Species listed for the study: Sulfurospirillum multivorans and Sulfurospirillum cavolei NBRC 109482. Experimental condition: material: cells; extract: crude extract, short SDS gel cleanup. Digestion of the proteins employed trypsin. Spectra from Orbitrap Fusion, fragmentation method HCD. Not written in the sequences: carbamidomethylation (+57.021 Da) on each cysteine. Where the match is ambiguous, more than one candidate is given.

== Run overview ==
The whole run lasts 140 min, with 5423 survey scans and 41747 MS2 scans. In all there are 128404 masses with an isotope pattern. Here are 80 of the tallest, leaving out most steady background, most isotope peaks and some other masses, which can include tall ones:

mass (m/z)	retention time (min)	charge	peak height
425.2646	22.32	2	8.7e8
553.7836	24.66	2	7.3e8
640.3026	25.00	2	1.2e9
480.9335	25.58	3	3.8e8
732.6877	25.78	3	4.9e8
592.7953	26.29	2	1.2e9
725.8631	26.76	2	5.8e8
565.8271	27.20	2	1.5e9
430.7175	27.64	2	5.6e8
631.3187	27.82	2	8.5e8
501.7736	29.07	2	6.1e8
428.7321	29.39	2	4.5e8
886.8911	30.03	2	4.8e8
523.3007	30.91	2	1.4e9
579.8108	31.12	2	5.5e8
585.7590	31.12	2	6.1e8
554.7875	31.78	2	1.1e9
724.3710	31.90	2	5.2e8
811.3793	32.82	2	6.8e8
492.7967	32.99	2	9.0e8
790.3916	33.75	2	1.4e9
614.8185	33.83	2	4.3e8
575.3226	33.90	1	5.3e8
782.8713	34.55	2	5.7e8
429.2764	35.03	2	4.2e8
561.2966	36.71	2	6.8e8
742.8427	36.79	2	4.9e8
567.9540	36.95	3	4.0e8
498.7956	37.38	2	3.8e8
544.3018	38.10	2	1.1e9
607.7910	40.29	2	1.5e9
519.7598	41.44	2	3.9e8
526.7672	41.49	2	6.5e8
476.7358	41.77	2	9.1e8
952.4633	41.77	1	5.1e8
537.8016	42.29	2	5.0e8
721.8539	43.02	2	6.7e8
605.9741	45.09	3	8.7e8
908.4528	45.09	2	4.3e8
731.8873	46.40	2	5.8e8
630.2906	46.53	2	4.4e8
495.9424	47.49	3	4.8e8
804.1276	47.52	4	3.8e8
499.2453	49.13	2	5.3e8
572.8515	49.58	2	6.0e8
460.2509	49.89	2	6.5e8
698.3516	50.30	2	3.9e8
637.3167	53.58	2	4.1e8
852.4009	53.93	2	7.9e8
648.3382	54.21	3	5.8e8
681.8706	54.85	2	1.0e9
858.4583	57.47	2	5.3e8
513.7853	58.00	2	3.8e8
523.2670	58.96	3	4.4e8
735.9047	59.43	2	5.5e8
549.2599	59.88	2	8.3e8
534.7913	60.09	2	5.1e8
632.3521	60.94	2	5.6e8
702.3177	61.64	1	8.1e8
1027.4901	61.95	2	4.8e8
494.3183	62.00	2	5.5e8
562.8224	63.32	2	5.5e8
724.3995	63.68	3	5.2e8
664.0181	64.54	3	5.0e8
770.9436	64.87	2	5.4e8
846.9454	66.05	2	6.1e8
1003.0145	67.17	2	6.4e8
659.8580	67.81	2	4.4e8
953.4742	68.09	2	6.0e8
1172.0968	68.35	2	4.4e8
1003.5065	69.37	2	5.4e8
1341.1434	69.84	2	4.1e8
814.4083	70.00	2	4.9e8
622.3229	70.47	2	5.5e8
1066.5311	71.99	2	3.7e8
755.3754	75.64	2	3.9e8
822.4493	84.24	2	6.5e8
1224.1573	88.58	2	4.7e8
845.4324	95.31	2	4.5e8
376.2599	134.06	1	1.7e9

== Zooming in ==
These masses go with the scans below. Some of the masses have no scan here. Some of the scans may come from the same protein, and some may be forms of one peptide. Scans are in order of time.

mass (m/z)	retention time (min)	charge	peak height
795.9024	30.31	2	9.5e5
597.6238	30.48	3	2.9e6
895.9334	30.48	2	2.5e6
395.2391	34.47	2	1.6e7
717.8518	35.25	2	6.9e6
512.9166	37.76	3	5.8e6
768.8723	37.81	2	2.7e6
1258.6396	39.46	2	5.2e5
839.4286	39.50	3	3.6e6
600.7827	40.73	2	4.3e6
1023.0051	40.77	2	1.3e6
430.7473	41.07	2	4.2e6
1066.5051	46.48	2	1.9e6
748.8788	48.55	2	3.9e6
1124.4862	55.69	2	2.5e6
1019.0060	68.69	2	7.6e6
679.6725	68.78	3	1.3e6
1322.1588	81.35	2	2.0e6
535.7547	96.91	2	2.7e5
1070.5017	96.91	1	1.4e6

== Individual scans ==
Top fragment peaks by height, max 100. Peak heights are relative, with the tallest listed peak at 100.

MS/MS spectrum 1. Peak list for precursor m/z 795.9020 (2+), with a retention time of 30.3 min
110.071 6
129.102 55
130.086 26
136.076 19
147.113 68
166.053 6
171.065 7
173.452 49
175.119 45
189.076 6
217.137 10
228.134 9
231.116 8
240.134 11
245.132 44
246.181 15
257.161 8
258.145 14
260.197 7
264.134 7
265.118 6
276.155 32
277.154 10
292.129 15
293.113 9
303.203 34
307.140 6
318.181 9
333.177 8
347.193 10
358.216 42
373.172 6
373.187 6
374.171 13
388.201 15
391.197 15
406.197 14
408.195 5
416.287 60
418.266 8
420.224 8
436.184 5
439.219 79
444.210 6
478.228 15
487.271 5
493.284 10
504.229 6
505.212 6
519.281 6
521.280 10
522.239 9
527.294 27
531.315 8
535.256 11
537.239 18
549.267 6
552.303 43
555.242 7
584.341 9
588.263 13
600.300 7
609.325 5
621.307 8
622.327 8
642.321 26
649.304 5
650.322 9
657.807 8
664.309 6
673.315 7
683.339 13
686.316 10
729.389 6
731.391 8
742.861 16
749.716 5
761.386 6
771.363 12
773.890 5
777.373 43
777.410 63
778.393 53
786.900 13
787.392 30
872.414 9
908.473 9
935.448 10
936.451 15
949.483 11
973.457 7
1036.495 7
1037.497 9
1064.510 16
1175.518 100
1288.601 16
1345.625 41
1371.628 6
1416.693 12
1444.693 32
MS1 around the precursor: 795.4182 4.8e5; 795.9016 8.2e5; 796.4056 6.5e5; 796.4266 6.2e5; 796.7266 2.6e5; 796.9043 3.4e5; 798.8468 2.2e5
Leading candidate: RIAADDETTSDLGVK
ID confidence: near certain
Competing matches: n/a
From: Beta-ketoacyl-[acyl-carrier-protein] synthase III (fabH, A0AA86DYF7)
Peaks accounted for: [(129.10, "y1-H2O"), (130.09, "y1-NH3"), (147.11, "y1"), (246.18, "y2"), (303.20, "y3"), (373.17, "int(SDLG)"), (416.29, "y4"), (478.23, "b9-H2O++"), (522.24, "b10-NH3++"), (527.29, "b5"), (531.32, "y5"), (588.26, "b11++"), (642.32, "b6"), (664.31, "b13-H2O++"), (673.32, "b13++"), (771.36, "b7"), (786.90, "prec-H2O++"), (787.39, "prec-NH3++"), (872.41, "b8"), (949.48, "y9"), (973.46, "b9"), (1064.51, "y10"), (1175.52, "b11"), (1288.60, "b12"), (1345.63, "b13"), (1416.69, "y14-H2O"), (1444.69, "b14")]

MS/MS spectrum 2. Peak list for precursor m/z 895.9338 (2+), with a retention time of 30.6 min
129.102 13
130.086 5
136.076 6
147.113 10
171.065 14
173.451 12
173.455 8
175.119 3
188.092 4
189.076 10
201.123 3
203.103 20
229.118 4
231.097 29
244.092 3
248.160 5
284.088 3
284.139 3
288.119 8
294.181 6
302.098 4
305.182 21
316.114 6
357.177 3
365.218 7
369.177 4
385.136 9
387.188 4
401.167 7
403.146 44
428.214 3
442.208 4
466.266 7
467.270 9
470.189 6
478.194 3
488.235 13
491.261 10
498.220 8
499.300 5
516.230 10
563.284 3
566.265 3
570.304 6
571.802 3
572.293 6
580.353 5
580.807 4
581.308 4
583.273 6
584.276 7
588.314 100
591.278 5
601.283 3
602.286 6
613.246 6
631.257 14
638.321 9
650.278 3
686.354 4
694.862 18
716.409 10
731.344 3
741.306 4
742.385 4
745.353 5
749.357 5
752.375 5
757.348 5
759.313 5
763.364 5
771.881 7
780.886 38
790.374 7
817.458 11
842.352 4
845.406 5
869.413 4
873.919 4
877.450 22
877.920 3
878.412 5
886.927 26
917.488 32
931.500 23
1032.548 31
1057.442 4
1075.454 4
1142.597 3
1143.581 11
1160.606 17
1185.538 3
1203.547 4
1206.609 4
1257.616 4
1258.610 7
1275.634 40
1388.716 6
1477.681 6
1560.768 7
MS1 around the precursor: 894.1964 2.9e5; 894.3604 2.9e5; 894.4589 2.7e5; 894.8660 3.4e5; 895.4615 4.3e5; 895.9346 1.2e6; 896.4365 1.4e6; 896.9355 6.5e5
Leading candidate: TEGDIDQTNTKPWGTK
ID confidence: near certain
Competing matches: n/a
From: Flagellar L-ring protein (flgH, A0AA86ANL6)
Peaks accounted for: [(129.10, "y1-H2O"), (130.09, "y1-NH3"), (147.11, "y1"), (201.12, "int(DI-CO)"), (203.10, "a2"), (229.12, "int(DI)"), (231.10, "b2"), (244.09, "int(DQ)"), (248.16, "y2"), (284.09, "int(EGD-H2O)"), (284.14, "int(PW)"), (288.12, "b3"), (302.10, "int(EGD)"), (305.18, "y3"), (357.18, "int(IDQ)"), (385.14, "b4-H2O"), (401.17, "int(GDID)"), (403.15, "b4"), (442.21, "int(PWGT)"), (488.24, "a5"), (491.26, "y4"), (498.22, "b5-H2O"), (516.23, "b5"), (570.30, "y5-H2O"), (571.80, "y10-H2O++"), (572.29, "y10-NH3++"), (580.81, "y10++"), (581.31, "y10++ iso1"), (588.31, "y5"), (613.25, "b6-H2O"), (631.26, "b6"), (638.32, "y11++"), (686.35, "y12-NH3++"), (694.86, "y12++"), (716.41, "y6"), (741.31, "b7-H2O"), (752.38, "y13++"), (759.31, "b7"), (771.88, "y14-H2O++"), (780.89, "y14++"), (817.46, "y7"), (842.35, "b8-H2O"), (845.41, "y15++"), (886.93, "prec-H2O++"), (931.50, "y8"), (1032.55, "y9"), (1057.44, "b10-H2O"), (1075.45, "b10"), (1142.60, "y10-H2O"), (1143.58, "y10-NH3"), (1160.61, "y10"), (1185.54, "b11-H2O"), (1203.55, "b11"), (1257.62, "y11-H2O"), (1258.61, "y11-NH3"), (1275.63, "y11"), (1388.72, "y12"), (1560.77, "y14")]

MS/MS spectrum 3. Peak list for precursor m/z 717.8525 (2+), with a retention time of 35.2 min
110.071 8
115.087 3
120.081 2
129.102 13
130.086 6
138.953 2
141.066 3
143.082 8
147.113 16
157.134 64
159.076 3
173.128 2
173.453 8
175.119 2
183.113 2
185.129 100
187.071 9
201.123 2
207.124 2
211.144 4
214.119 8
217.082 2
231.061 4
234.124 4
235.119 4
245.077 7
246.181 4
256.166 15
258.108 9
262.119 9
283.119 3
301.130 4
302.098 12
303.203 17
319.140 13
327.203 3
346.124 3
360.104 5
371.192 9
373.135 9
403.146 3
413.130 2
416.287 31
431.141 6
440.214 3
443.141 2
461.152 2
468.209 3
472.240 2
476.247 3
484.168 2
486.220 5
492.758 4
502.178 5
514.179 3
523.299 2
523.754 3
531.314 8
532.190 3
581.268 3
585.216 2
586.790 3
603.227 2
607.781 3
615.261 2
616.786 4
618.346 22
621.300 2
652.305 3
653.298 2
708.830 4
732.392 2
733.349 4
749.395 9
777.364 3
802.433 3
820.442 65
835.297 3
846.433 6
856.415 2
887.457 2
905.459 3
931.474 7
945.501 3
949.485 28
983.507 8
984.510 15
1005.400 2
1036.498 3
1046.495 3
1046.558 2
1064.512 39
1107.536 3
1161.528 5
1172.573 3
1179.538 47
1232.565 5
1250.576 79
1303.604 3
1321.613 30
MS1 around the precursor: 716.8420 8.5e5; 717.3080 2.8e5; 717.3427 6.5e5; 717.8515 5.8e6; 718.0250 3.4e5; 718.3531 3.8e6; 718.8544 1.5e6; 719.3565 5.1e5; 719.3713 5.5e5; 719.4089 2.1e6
Compared with scan 1, the neutral mass is about 156.10 Da lighter. Shared peaks include that scan's y1, y2, y3, y4, y5, y9 and y10. Moved by the same mass: scan 1's b5 to 371.19 (b4 here), b6 to 486.22 (b5 here), b7 to 615.26 (b6 here).
Leading candidate: IAADDETTSDLGVK
ID confidence: near certain
Competing matches: n/a
From: Beta-ketoacyl-[acyl-carrier-protein] synthase III (fabH, A0AA86DYF7)
Peaks accounted for: [(115.09, "int(AA-CO)"), (129.10, "y1-H2O"), (130.09, "y1-NH3"), (143.08, "int(AA)"), (147.11, "y1"), (157.13, "a2"), (159.08, "int(AD-CO)"), (185.13, "b2"), (187.07, "int(AD)"), (217.08, "int(DE-CO)"), (231.06, "int(DD)"), (245.08, "int(DE)"), (246.18, "y2"), (256.17, "b3"), (258.11, "int(AAD)"), (302.10, "int(ADD)"), (303.20, "y3"), (346.12, "int(DET)"), (360.10, "int(DDE)"), (371.19, "b4"), (373.14, "int(AADD)"), (416.29, "y4"), (431.14, "int(ADDE)"), (461.15, "int(DDET)"), (468.21, "b5-H2O"), (486.22, "b5"), (523.75, "y10-H2O++"), (531.31, "y5"), (581.27, "y11-H2O++"), (615.26, "b6"), (616.79, "y12-H2O++"), (618.35, "y6"), (652.31, "y13-H2O++"), (802.43, "y8-H2O"), (820.44, "y8"), (931.47, "y9-H2O"), (949.49, "y9"), (1046.50, "y10-H2O"), (1064.51, "y10"), (1161.53, "y11-H2O"), (1179.54, "y11"), (1232.57, "y12-H2O"), (1250.58, "y12"), (1303.60, "y13-H2O"), (1321.61, "y13")]

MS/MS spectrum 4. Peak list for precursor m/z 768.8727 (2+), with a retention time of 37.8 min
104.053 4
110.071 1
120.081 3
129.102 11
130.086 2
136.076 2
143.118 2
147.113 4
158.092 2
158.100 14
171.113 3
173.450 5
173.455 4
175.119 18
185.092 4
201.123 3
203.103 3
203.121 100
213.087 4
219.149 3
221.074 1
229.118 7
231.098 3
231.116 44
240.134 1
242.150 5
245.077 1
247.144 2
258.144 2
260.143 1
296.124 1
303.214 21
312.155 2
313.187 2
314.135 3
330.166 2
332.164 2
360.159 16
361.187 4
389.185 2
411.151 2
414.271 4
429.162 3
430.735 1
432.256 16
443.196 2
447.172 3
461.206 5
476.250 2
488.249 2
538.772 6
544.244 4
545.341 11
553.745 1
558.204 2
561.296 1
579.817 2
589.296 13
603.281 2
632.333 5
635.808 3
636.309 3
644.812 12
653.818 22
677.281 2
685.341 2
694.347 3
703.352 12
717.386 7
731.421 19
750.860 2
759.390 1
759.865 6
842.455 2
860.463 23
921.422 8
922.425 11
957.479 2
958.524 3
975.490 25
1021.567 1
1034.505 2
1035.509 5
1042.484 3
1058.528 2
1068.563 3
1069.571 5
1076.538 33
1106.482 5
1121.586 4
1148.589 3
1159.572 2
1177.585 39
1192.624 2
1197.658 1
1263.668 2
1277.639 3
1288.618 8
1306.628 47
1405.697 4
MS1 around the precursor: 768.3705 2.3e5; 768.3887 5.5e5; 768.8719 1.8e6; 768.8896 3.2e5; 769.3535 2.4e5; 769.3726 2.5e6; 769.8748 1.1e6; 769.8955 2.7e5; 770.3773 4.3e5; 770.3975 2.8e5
Leading candidate: MVETTDEWIEKR
ID confidence: near certain
Competing matches: n/a
From: Beta-ketoacyl-[acyl-carrier-protein] synthase III (fabH, A0AA86DYF7)
Peaks accounted for: [(104.05, "M immonium"), (158.09, "y1-NH3"), (175.12, "y1"), (185.09, "int(TT-H2O)"), (201.12, "int(VE-CO)"), (203.10, "int(TT)"), (203.12, "a2"), (213.09, "int(ET-H2O)"), (229.12, "int(VE)"), (231.10, "int(ET)"), (231.12, "b2"), (240.13, "int(EK-H2O)"), (245.08, "int(DE)"), (258.14, "int(EK)"), (303.21, "y2"), (312.16, "int(VET-H2O)"), (330.17, "int(VET)"), (332.16, "a3"), (360.16, "b3"), (430.74, "y6++"), (432.26, "y3"), (443.20, "b4-H2O"), (447.17, "int(ETTD)"), (461.21, "b4"), (488.25, "y7++"), (538.77, "y8++"), (544.24, "b5-H2O"), (545.34, "y4"), (589.30, "y9++"), (644.81, "y10-H2O++"), (653.82, "y10++"), (677.28, "b6"), (694.35, "y11-H2O++"), (703.35, "y11++"), (731.42, "y5"), (759.87, "prec-H2O++"), (842.46, "y6-H2O"), (860.46, "y6"), (957.48, "y7-H2O"), (975.49, "y7"), (1058.53, "y8-H2O"), (1076.54, "y8"), (1159.57, "y9-H2O"), (1177.59, "y9"), (1288.62, "y10-H2O"), (1306.63, "y10"), (1405.70, "y11")]

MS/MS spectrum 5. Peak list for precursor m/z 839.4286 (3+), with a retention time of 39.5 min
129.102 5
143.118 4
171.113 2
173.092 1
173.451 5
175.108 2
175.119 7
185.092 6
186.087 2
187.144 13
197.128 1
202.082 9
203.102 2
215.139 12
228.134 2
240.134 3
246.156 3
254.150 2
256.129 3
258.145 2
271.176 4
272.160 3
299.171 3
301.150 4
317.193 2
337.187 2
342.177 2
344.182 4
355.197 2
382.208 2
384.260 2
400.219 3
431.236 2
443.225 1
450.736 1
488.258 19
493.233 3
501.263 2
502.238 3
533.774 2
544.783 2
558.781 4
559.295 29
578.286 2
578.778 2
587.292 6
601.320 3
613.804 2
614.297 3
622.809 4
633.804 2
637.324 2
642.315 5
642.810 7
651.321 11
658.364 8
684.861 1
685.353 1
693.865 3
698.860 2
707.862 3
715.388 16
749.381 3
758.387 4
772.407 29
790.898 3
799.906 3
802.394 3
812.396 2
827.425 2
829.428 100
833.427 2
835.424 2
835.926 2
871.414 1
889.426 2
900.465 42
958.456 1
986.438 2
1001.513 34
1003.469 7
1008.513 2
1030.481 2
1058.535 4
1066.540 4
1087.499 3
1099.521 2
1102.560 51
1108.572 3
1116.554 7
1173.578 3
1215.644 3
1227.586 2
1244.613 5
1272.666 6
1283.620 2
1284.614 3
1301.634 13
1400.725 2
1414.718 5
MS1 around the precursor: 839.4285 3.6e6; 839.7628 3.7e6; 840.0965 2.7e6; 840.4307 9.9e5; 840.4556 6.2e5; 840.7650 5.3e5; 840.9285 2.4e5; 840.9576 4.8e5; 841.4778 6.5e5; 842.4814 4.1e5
Leading candidate: TLEKENSSNLGAGITTAGGGVAGNAAR
ID confidence: near certain
Competing matches: n/a
From: Flagellar L-ring protein (flgH, A0AA86ANL6)
Peaks accounted for: [(143.12, "int(LG-CO)"), (171.11, "int(LG)"), (173.09, "int(TA)"), (175.11, "int(TT-CO)"), (175.12, "y1"), (185.09, "int(TT-H2O)"), (186.09, "int(NA)"), (187.14, "a2"), (197.13, "b2-H2O"), (202.08, "int(NS)"), (203.10, "int(TT)"), (215.14, "b2"), (228.13, "int(NL)"), (240.13, "int(EK-H2O)"), (246.16, "y2"), (254.15, "int(GIT-H2O)"), (258.15, "int(EK)"), (272.16, "int(GIT)"), (299.17, "int(LGAG)"), (317.19, "y3"), (342.18, "int(VAGN)"), (344.18, "b3"), (431.24, "y4"), (450.74, "y11++"), (488.26, "y5"), (493.23, "b9-H2O++"), (501.26, "y12++"), (502.24, "b9++"), (558.78, "b10++"), (559.30, "y6"), (578.29, "b11-H2O++"), (578.78, "b11-NH3++"), (587.29, "b11++"), (601.32, "b5"), (613.80, "b12-H2O++"), (614.30, "b12-NH3++"), (622.81, "b12++"), (642.32, "b13-H2O++"), (642.81, "b13-NH3++"), (651.32, "b13++"), (658.36, "y7"), (698.86, "b14-H2O++"), (707.86, "b14++"), (715.39, "y8"), (749.38, "b15-H2O++"), (758.39, "b15++"), (772.41, "y9"), (799.91, "b16-H2O++"), (802.39, "b7"), (812.40, "y10-NH3"), (829.43, "y10"), (833.43, "prec-H2O+++"), (835.42, "b17-H2O++"), (835.93, "b17-H2O++ iso1"), (871.41, "b8-H2O"), (889.43, "b8"), (900.47, "y11"), (986.44, "b9-NH3"), (1001.51, "y12"), (1003.47, "b9"), (1099.52, "b10-NH3"), (1102.56, "y13"), (1116.55, "b10"), (1173.58, "b11"), (1215.64, "y14"), (1227.59, "b12-NH3"), (1244.61, "b12"), (1272.67, "y15"), (1283.62, "b13-H2O"), (1284.61, "b13-NH3"), (1301.63, "b13"), (1400.73, "y17"), (1414.72, "b14")]

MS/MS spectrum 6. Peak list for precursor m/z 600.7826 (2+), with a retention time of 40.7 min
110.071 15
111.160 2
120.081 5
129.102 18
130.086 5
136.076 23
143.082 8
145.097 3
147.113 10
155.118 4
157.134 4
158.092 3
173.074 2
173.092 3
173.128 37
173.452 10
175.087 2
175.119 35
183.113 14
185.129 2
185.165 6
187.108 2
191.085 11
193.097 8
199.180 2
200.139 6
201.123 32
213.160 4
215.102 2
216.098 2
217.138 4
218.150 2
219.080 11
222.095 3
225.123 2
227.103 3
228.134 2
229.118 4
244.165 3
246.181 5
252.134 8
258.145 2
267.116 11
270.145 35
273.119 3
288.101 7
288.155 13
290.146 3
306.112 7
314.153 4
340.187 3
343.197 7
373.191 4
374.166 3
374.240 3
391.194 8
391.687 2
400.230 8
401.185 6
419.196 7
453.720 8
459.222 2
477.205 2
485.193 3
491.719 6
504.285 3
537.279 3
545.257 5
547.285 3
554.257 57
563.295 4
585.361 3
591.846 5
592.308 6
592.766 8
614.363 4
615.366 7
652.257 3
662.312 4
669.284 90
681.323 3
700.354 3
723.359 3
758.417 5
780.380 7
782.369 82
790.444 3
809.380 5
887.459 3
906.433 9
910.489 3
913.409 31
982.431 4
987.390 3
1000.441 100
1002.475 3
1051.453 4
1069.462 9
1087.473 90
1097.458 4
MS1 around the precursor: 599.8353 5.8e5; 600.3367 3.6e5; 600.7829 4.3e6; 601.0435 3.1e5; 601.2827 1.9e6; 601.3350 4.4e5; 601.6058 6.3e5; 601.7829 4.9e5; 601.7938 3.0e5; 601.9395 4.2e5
Leading candidate: ISSMIDYTDR
ID confidence: near certain
Competing matches: n/a
From: Beta-ketoacyl-[acyl-carrier-protein] synthase III (fabH, A0AA86DYF7)
Peaks accounted for: [(136.08, "Y immonium"), (158.09, "y1-NH3"), (173.13, "a2"), (175.12, "y1"), (183.11, "b2-H2O"), (191.09, "int(SM-CO)"), (201.12, "b2"), (219.08, "int(SM)"), (229.12, "int(ID)"), (270.15, "b3-H2O"), (273.12, "y2-NH3"), (288.10, "int(SSM-H2O)"), (288.16, "b3"), (290.15, "y2"), (306.11, "int(SSM)"), (374.17, "y3-NH3"), (391.19, "y3"), (391.69, "y6++"), (401.19, "b4-H2O"), (419.20, "b4"), (491.72, "y8-H2O++"), (554.26, "y4"), (652.26, "y5-NH3"), (669.28, "y5"), (782.37, "y6"), (913.41, "y7"), (982.43, "y8-H2O"), (1000.44, "y8"), (1069.46, "y9-H2O"), (1087.47, "y9")]

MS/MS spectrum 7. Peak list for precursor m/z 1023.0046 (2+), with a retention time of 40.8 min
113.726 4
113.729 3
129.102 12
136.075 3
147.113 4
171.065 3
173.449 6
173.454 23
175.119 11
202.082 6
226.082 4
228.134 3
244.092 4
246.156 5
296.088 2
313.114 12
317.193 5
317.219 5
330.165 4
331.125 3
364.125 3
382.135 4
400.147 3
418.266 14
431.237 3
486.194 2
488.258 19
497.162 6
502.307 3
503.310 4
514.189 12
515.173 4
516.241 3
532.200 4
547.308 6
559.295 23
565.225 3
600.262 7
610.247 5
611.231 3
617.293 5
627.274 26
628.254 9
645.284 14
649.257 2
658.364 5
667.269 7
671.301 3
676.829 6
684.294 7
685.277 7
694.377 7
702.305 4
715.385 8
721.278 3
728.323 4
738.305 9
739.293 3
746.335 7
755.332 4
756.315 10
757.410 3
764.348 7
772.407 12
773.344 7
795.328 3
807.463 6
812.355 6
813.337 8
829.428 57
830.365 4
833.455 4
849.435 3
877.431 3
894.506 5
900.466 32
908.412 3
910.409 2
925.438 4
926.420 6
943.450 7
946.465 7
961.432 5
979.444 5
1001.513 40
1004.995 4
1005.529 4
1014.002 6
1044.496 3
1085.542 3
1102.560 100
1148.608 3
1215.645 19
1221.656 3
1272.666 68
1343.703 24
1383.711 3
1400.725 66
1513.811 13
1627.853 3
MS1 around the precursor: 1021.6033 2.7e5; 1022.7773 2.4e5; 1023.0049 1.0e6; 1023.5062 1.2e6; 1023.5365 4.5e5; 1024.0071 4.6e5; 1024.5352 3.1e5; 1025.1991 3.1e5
Relative to scan 5, the neutral mass is about 471.27 Da lighter. The peaks in common include that scan's y9, y10, y11, y12, y13, y14, y15 and y17. Moved by the same mass: scan 5's b7 to 331.13 (b3 here), b9 to 532.20 (b5 here), b10 to 645.28 (b6 here), b11 to 702.31 (b7 here), b12 to 773.34 (b8 here).
Leading candidate: ENSSNLGAGITTAGGGVAGNAAR
ID confidence: near certain
Competing matches: n/a
From: Flagellar L-ring protein (flgH, A0AA86ANL6)
Peaks accounted for: [(175.12, "y1"), (202.08, "int(NS)"), (226.08, "b2-H2O"), (228.13, "int(NL)"), (244.09, "b2"), (246.16, "y2"), (313.11, "b3-H2O"), (317.19, "y3"), (331.13, "b3"), (400.15, "b4-H2O"), (431.24, "y4"), (488.26, "y5"), (514.19, "b5-H2O"), (515.17, "b5-NH3"), (532.20, "b5"), (559.30, "y6"), (617.29, "a6"), (627.27, "b6-H2O"), (628.25, "b6-NH3"), (645.28, "b6"), (658.36, "y7"), (684.29, "b7-H2O"), (685.28, "b7-NH3"), (702.31, "b7"), (715.39, "y8"), (755.33, "b8-H2O"), (756.32, "b8-NH3"), (757.41, "y18++"), (772.41, "y9"), (773.34, "b8"), (812.36, "b9-H2O"), (813.34, "b9-NH3"), (829.43, "y10"), (830.37, "b9"), (849.44, "y20-NH3++"), (900.47, "y11"), (925.44, "b10-H2O"), (926.42, "b10-NH3"), (943.45, "b10"), (1001.51, "y12"), (1014.00, "prec-H2O++"), (1044.50, "b11"), (1085.54, "y13-NH3"), (1102.56, "y13"), (1215.65, "y14"), (1272.67, "y15"), (1343.70, "y16"), (1400.73, "y17"), (1513.81, "y18"), (1627.85, "y19")]

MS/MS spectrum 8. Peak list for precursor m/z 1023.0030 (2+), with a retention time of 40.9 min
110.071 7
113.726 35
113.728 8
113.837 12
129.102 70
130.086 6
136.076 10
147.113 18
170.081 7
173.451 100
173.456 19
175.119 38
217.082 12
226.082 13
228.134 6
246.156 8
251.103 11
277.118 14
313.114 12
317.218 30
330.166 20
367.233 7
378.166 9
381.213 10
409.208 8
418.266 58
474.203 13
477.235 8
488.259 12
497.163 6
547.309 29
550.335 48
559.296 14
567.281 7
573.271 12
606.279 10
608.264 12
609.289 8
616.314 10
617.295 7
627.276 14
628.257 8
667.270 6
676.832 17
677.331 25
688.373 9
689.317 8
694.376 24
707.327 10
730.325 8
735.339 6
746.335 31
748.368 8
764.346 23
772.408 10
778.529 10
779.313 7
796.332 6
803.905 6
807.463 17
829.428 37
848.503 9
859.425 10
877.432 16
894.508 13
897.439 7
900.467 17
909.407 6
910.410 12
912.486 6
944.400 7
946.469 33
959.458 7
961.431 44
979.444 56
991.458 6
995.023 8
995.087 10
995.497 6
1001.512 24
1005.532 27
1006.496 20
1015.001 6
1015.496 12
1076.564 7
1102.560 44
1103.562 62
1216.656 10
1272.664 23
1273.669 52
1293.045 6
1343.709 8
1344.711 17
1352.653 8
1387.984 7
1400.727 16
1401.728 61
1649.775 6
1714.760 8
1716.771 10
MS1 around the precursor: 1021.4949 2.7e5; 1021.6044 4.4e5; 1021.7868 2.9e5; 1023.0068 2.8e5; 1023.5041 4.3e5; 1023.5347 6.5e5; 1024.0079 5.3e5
The same precursor as scan 7 and at about the same time. The peaks in common include that scan's y9, y10, y11, y12, y13, y15, y16 and y17.
Leading candidate: ENSSNLGAGITTAGGGVAGNAAR
ID confidence: near certain
Competing matches: n/a
From: Flagellar L-ring protein (flgH, A0AA86ANL6)
Peaks accounted for: [(175.12, "y1"), (226.08, "b2-H2O"), (246.16, "y2"), (313.11, "b3-H2O"), (488.26, "y5"), (559.30, "y6"), (627.28, "b6-H2O"), (628.26, "b6-NH3"), (772.41, "y9"), (829.43, "y10"), (900.47, "y11"), (1001.51, "y12"), (1102.56, "y13"), (1272.66, "y15"), (1343.71, "y16"), (1400.73, "y17")]

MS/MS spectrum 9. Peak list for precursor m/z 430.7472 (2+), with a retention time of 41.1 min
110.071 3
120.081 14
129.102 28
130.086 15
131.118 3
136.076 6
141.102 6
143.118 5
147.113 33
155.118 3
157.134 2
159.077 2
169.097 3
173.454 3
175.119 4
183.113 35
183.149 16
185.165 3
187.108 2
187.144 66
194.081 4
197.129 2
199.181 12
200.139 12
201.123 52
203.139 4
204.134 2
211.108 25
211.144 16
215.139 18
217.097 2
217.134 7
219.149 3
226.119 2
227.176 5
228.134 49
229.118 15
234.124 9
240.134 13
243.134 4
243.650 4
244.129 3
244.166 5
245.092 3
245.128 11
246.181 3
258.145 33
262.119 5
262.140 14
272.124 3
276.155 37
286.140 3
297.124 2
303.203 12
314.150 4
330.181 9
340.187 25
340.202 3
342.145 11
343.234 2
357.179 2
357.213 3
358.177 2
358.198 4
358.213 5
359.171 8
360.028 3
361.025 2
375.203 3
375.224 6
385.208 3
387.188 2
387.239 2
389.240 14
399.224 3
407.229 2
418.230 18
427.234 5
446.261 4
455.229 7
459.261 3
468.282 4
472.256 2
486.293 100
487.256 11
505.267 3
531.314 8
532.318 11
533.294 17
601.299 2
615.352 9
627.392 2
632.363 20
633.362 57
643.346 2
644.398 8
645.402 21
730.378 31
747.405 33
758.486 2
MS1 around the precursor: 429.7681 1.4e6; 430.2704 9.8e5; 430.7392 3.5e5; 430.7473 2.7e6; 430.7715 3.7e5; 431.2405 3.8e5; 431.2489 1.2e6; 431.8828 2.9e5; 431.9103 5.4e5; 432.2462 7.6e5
Leading candidate: LNFPIEK
ID confidence: near certain
Competing matches: n/a
From: Beta-ketoacyl-[acyl-carrier-protein] synthase III (fabH, A0AA86DYF7)
Peaks accounted for: [(120.08, "F immonium"), (129.10, "y1-H2O"), (130.09, "y1-NH3"), (147.11, "y1"), (183.15, "int(PI-CO)"), (200.14, "a2"), (211.11, "b2-NH3"), (211.14, "int(PI)"), (215.14, "int(IE-CO)"), (217.13, "int(FP-CO)"), (228.13, "b2"), (234.12, "int(NF-CO)"), (243.13, "int(IE)"), (243.65, "y4++"), (245.13, "int(FP)"), (258.15, "y2-H2O"), (262.12, "int(NF)"), (276.16, "y2"), (340.19, "int(PIE)"), (358.18, "b3-NH3"), (358.21, "int(FPI)"), (359.17, "int(NFP)"), (375.20, "b3"), (389.24, "y3"), (455.23, "b4-NH3"), (468.28, "y4-H2O"), (472.26, "b4"), (486.29, "y4"), (487.26, "int(FPIE)"), (615.35, "y5-H2O"), (633.36, "y5"), (730.38, "y6-NH3"), (747.41, "y6")]

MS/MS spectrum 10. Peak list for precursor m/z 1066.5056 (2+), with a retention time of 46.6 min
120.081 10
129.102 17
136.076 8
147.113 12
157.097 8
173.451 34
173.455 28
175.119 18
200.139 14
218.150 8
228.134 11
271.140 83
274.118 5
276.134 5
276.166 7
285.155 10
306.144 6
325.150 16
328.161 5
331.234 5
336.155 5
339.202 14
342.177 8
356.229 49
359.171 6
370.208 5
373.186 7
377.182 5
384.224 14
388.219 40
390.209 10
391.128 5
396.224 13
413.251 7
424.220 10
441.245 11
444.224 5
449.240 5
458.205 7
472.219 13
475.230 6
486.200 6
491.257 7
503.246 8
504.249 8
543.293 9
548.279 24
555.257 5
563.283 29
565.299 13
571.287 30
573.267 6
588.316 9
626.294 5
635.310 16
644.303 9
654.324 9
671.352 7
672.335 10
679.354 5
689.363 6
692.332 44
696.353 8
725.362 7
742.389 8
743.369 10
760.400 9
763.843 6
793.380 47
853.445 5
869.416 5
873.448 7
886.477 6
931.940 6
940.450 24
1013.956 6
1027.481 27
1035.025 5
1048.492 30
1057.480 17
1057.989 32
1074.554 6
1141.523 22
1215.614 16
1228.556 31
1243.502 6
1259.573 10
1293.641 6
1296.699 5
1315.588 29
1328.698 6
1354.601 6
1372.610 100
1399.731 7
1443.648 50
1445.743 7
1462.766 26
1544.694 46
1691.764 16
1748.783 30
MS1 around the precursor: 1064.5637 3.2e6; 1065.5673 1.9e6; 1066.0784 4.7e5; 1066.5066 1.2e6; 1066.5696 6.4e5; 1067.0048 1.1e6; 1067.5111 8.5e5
Leading candidate: VGNIGFTAGSSNSFTGSGTNTR
ID confidence: near certain
Competing matches: n/a
From: Flagellar L-ring protein (flgH, A0AA86ANL6)
Peaks accounted for: [(120.08, "F immonium"), (129.10, "a2"), (157.10, "b2"), (175.12, "y1"), (200.14, "int(NI-CO)"), (228.13, "int(NI)"), (271.14, "b3"), (276.17, "y2"), (285.16, "int(GNI)"), (306.14, "int(GFT)"), (336.16, "int(SFT)"), (342.18, "int(GNIG)"), (356.23, "a4"), (373.19, "y3-NH3"), (377.18, "int(GFTA)"), (384.22, "b4"), (390.21, "y3"), (413.25, "a5"), (424.22, "b5-NH3"), (441.25, "b5"), (491.26, "y4"), (548.28, "y5"), (571.29, "b6-NH3"), (588.32, "b6"), (635.31, "y6"), (671.35, "b7-H2O"), (672.34, "b7-NH3"), (689.36, "b7"), (692.33, "y7"), (742.39, "b8-H2O"), (743.37, "b8-NH3"), (760.40, "b8"), (763.84, "y16-H2O++"), (793.38, "y8"), (940.45, "y9"), (1027.48, "y10"), (1057.99, "prec-NH3++"), (1141.52, "y11"), (1228.56, "y12"), (1315.59, "y13"), (1354.60, "y14-H2O"), (1372.61, "y14"), (1443.65, "y15"), (1544.69, "y16"), (1691.76, "y17"), (1748.78, "y18")]

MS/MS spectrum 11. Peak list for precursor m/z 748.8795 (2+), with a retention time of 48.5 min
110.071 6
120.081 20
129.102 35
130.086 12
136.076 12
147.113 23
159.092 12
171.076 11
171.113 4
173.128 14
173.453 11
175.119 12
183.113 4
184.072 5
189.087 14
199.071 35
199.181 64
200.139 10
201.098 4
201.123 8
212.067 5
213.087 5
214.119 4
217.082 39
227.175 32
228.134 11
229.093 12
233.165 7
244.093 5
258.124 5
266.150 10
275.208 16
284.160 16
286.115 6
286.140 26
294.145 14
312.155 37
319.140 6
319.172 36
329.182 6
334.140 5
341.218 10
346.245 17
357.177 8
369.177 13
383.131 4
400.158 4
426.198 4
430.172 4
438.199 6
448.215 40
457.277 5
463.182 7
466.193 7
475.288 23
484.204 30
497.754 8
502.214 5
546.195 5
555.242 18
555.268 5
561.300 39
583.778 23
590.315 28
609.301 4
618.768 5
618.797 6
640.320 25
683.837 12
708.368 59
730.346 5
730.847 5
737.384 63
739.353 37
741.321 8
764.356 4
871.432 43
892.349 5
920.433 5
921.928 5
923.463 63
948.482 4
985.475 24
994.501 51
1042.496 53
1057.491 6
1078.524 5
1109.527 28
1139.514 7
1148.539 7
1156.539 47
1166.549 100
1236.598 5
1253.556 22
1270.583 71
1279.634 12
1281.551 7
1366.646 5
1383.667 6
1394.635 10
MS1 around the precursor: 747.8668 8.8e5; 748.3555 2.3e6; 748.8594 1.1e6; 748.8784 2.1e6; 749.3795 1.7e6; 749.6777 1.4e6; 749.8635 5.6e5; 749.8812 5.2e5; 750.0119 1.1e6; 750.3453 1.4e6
Leading candidate: ILNNGNYFIEGSR
ID confidence: near certain
Competing matches: n/a
From: Flagellar L-ring protein (flgH, A0AA86ANL6)
Peaks accounted for: [(120.08, "F immonium"), (136.08, "Y immonium"), (175.12, "y1"), (199.18, "a2"), (227.18, "b2"), (286.12, "int(NNG)"), (319.17, "y3"), (341.22, "b3"), (400.16, "int(NNGN)"), (448.22, "y4"), (561.30, "y5"), (609.30, "b6-NH3"), (708.37, "y6"), (871.43, "y7"), (985.48, "y8"), (1042.50, "y9"), (1139.51, "y10-NH3"), (1156.54, "y10"), (1253.56, "y11-NH3"), (1270.58, "y11"), (1366.65, "y12-NH3"), (1383.67, "y12")]

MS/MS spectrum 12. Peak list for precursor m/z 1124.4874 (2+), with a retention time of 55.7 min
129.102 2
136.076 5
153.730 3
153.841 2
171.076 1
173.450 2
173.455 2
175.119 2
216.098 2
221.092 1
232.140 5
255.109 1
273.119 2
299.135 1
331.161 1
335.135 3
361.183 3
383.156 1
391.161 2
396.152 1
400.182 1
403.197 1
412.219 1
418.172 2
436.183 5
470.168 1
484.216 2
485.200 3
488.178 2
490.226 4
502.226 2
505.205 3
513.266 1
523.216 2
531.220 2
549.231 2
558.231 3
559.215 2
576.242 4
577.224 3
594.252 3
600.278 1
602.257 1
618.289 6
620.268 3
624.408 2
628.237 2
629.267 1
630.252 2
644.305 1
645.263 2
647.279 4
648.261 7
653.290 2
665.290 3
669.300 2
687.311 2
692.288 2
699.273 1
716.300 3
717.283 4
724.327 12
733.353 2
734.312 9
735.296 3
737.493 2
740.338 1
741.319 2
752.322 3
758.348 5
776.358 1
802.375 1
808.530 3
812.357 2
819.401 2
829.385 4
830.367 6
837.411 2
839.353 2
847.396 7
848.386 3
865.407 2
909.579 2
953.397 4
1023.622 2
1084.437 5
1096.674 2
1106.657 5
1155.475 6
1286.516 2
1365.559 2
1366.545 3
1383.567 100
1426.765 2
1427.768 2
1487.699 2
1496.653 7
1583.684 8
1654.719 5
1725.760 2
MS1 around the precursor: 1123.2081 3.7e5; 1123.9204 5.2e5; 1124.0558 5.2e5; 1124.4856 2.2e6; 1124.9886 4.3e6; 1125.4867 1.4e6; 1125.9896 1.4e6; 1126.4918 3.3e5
Leading candidate: YGNTSAASIPMAMNDAYEEGR
ID confidence: near certain
Competing matches: n/a
From: Beta-ketoacyl-[acyl-carrier-protein] synthase III (fabH, A0AA86DYF7)
Peaks accounted for: [(136.08, "Y immonium"), (175.12, "y1"), (216.10, "int(NT)"), (221.09, "b2"), (232.14, "y2"), (255.11, "int(GNT-H2O)"), (273.12, "int(GNT)"), (331.16, "int(TSAA)"), (335.14, "b3"), (361.18, "y3"), (418.17, "b4-H2O"), (436.18, "b4"), (490.23, "y4"), (505.21, "b5-H2O"), (523.22, "b5"), (576.24, "b6-H2O"), (577.22, "b6-NH3"), (594.25, "b6"), (647.28, "b7-H2O"), (648.26, "b7-NH3"), (653.29, "y5"), (665.29, "b7"), (692.29, "y12++"), (724.33, "y6"), (734.31, "b8-H2O"), (735.30, "b8-NH3"), (752.32, "b8"), (837.41, "a9"), (839.35, "y7"), (847.40, "b9-H2O"), (848.39, "b9-NH3"), (865.41, "b9"), (953.40, "y8"), (1084.44, "y9"), (1155.48, "y10"), (1286.52, "y11"), (1365.56, "y12-H2O"), (1366.55, "y12-NH3"), (1383.57, "y12"), (1496.65, "y13"), (1583.68, "y14"), (1654.72, "y15"), (1725.76, "y16")]

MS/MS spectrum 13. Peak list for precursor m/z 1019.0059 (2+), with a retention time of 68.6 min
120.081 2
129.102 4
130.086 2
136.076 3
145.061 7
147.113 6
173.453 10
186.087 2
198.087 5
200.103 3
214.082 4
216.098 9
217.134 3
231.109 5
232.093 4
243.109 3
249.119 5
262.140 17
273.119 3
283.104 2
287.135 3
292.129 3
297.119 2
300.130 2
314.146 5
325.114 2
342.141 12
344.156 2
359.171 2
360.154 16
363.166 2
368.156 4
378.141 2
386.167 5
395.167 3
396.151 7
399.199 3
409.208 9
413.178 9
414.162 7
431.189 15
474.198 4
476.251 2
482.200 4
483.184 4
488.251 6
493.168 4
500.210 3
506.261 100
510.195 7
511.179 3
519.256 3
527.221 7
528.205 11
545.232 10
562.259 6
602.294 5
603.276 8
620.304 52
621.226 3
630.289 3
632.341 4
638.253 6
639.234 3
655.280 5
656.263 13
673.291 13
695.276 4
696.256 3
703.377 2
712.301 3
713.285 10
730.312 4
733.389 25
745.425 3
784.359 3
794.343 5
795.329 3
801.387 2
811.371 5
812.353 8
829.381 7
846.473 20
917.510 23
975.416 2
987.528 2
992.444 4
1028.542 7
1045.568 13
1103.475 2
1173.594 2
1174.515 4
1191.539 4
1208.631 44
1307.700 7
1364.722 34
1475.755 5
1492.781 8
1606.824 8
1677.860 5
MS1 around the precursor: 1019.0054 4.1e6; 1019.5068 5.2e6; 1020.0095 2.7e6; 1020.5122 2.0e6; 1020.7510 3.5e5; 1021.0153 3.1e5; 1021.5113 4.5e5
Leading candidate: GTCILFGDGAGAAIIGATEDK
ID confidence: very likely
Competing matches: n/a
From: Beta-ketoacyl-[acyl-carrier-protein] synthase III (fabH, A0AA86DYF7)
Peaks accounted for: [(120.08, "F immonium"), (129.10, "y1-H2O"), (130.09, "y1-NH3"), (147.11, "y1"), (262.14, "y2"), (846.47, "y8"), (917.51, "y9"), (992.44, "b10"), (1028.54, "y11-NH3"), (1045.57, "y11"), (1173.59, "y13"), (1191.54, "b13")]

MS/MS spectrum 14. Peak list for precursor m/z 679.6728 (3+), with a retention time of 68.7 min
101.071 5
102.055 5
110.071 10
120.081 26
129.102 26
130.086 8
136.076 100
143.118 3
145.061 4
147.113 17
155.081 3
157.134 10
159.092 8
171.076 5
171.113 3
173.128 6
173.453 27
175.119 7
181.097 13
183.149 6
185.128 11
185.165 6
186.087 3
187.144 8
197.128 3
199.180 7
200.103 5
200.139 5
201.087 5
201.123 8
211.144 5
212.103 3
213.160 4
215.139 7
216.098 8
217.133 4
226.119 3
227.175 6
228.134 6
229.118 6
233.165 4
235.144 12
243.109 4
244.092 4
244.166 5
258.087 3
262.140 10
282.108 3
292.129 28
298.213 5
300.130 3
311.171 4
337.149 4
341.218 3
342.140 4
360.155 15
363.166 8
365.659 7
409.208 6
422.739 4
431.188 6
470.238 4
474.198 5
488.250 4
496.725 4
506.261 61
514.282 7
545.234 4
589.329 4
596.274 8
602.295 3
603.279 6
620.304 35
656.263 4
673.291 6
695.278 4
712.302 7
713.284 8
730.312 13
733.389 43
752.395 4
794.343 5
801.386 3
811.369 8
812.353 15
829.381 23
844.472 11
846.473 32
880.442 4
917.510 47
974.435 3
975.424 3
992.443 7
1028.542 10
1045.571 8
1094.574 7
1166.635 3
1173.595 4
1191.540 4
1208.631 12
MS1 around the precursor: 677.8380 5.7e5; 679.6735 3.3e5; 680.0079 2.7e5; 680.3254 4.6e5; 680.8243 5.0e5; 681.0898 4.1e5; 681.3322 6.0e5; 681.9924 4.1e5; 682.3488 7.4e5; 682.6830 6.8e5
Same neutral mass as scan 13, at another charge and at about the same time. Shared peaks include scan 13's b10, b13, y1, y2, y8, y9, y11 and y13.
Leading candidate: GTCILFGDGAGAAIIGATEDK
ID confidence: very likely
Competing matches: n/a
From: Beta-ketoacyl-[acyl-carrier-protein] synthase III (fabH, A0AA86DYF7)
Peaks accounted for: [(102.06, "E immonium"), (120.08, "F immonium"), (129.10, "y1-H2O"), (130.09, "y1-NH3"), (147.11, "y1"), (262.14, "y2"), (514.28, "y11-H2O++"), (846.47, "y8"), (917.51, "y9"), (974.44, "b10-H2O"), (992.44, "b10"), (1028.54, "y11-NH3"), (1045.57, "y11"), (1173.60, "y13"), (1191.54, "b13")]

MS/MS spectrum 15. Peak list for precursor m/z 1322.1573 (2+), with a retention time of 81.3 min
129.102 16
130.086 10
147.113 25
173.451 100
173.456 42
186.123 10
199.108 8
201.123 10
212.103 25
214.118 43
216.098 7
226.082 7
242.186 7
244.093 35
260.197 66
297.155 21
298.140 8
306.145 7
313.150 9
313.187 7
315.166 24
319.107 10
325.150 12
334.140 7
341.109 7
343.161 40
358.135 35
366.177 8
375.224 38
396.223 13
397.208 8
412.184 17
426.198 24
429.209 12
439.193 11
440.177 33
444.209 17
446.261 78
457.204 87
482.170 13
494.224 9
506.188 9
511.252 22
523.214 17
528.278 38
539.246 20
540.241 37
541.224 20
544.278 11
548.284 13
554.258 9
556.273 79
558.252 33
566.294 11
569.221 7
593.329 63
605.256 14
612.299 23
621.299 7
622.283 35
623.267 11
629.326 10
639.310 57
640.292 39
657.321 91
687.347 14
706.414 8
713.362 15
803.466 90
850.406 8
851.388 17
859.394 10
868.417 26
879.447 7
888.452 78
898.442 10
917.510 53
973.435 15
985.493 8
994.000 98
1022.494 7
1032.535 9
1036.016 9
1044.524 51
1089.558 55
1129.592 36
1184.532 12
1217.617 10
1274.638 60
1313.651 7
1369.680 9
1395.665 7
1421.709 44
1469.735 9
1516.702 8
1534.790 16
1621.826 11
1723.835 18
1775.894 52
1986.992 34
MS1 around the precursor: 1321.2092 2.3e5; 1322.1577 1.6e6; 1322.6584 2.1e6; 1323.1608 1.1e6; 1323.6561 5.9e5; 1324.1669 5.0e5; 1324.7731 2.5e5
Leading candidate: VNENVTPNPGSLFGQGDNPLFADLK
ID confidence: near certain
Competing matches: n/a
From: Flagellar L-ring protein (flgH, A0AA86ANL6)
Peaks accounted for: [(129.10, "y1-H2O"), (130.09, "y1-NH3"), (147.11, "y1"), (186.12, "a2"), (199.11, "int(TP)"), (201.12, "int(VT)"), (212.10, "int(PN)"), (214.12, "b2"), (216.10, "int(NE-CO)"), (226.08, "int(NE-H2O)"), (242.19, "y2-H2O"), (244.09, "int(NE)"), (260.20, "y2"), (313.15, "int(TPN)"), (315.17, "a3"), (325.15, "b3-H2O"), (334.14, "int(FAD)"), (343.16, "b3"), (358.14, "int(NEN)"), (366.18, "int(PNPG)"), (375.22, "y3"), (429.21, "a4"), (439.19, "b4-H2O"), (440.18, "b4-NH3"), (444.21, "int(ENVT)"), (446.26, "y4"), (457.20, "b4"), (528.28, "a5"), (539.25, "b5-NH3"), (544.28, "int(PLFAD)"), (556.27, "b5"), (566.29, "int(PNPGSL)"), (593.33, "y5"), (629.33, "a6"), (639.31, "b6-H2O"), (640.29, "b6-NH3"), (657.32, "b6"), (706.41, "y6"), (803.47, "y7"), (850.41, "b8-H2O"), (851.39, "b8-NH3"), (868.42, "b8"), (879.45, "y17-H2O++"), (888.45, "y17++"), (917.51, "y8"), (985.49, "y19-NH3++"), (994.00, "y19++"), (1022.49, "b10"), (1032.54, "y9"), (1036.02, "y20-NH3++"), (1044.52, "y20++"), (1089.56, "y10"), (1217.62, "y11"), (1274.64, "y12"), (1313.65, "prec-NH3++"), (1369.68, "b13"), (1421.71, "y13"), (1534.79, "y14"), (1621.83, "y15"), (1775.89, "y17"), (1986.99, "y19")]

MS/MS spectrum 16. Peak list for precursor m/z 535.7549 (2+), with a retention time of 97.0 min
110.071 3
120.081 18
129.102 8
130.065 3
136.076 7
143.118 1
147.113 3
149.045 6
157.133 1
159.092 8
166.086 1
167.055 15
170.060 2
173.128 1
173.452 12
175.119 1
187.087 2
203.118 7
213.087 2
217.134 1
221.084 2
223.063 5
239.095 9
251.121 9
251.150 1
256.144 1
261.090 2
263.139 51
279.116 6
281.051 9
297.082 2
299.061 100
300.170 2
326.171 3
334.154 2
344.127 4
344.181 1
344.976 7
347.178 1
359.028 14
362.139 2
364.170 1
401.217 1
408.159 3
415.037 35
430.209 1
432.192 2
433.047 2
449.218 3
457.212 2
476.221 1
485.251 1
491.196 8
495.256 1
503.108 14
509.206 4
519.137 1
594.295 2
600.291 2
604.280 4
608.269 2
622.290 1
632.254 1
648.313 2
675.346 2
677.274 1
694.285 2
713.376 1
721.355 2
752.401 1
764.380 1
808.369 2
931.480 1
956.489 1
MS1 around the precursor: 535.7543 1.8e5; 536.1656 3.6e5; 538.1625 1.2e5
Leading candidate: FMETIWPF
ID confidence: near certain
Competing matches: n/a
From: Flagellar L-ring protein (flgH, A0AA86ANL6)
Peaks accounted for: [(120.08, "F immonium"), (159.09, "W immonium"), (166.09, "y1"), (251.12, "a2"), (263.14, "y2"), (279.12, "b2"), (326.17, "int(ETI-H2O)"), (344.13, "int(MET-H2O)"), (344.18, "int(ETI)"), (362.14, "int(MET)"), (401.22, "int(TIW)"), (408.16, "b3"), (449.22, "y3"), (491.20, "b4-H2O"), (509.21, "b4"), (594.30, "a5"), (604.28, "b5-H2O"), (622.29, "b5"), (808.37, "b6")]

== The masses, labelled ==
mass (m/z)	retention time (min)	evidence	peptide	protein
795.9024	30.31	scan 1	RIAADDETTSDLGVK	fabH
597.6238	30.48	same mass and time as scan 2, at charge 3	TEGDIDQTNTKPWGTK	flgH
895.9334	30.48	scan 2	TEGDIDQTNTKPWGTK	flgH
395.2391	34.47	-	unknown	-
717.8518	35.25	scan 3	IAADDETTSDLGVK	fabH
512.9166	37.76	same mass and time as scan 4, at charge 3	MVETTDEWIEKR	fabH
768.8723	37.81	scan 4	MVETTDEWIEKR	fabH
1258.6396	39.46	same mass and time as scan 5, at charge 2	TLEKENSSNLGAGITTAGGGVAGNAAR	flgH
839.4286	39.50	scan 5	TLEKENSSNLGAGITTAGGGVAGNAAR	flgH
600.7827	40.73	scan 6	ISSMIDYTDR	fabH
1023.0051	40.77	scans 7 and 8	ENSSNLGAGITTAGGGVAGNAAR	flgH
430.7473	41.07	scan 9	LNFPIEK	fabH
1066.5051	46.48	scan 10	VGNIGFTAGSSNSFTGSGTNTR	flgH
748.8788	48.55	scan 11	ILNNGNYFIEGSR	flgH
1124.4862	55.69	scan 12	YGNTSAASIPMAMNDAYEEGR	fabH
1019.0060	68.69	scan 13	GTCILFGDGAGAAIIGATEDK	fabH
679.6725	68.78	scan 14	GTCILFGDGAGAAIIGATEDK	fabH
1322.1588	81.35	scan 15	VNENVTPNPGSLFGQGDNPLFADLK	flgH
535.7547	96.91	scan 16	FMETIWPF	flgH
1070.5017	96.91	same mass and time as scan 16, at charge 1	FMETIWPF	flgH

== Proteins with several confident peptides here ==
- Scans 1, 3, 4, 6, 9, 12, 13 and 14: 7 peptides of Beta-ketoacyl-[acyl-carrier-protein] synthase III (fabH, A0AA86DYF7). These scans cover residues 25-36, 43-57, 143-173, 268-274 and 282-302 of its 330 residues.
- Scans 2, 5, 7, 8, 10, 11, 15 and 16: 7 peptides of Flagellar L-ring protein (flgH, A0AA86ANL6). These scans cover residues 41-65, 90-116, 121-142, 157-169 and 211-234 of its 234 residues.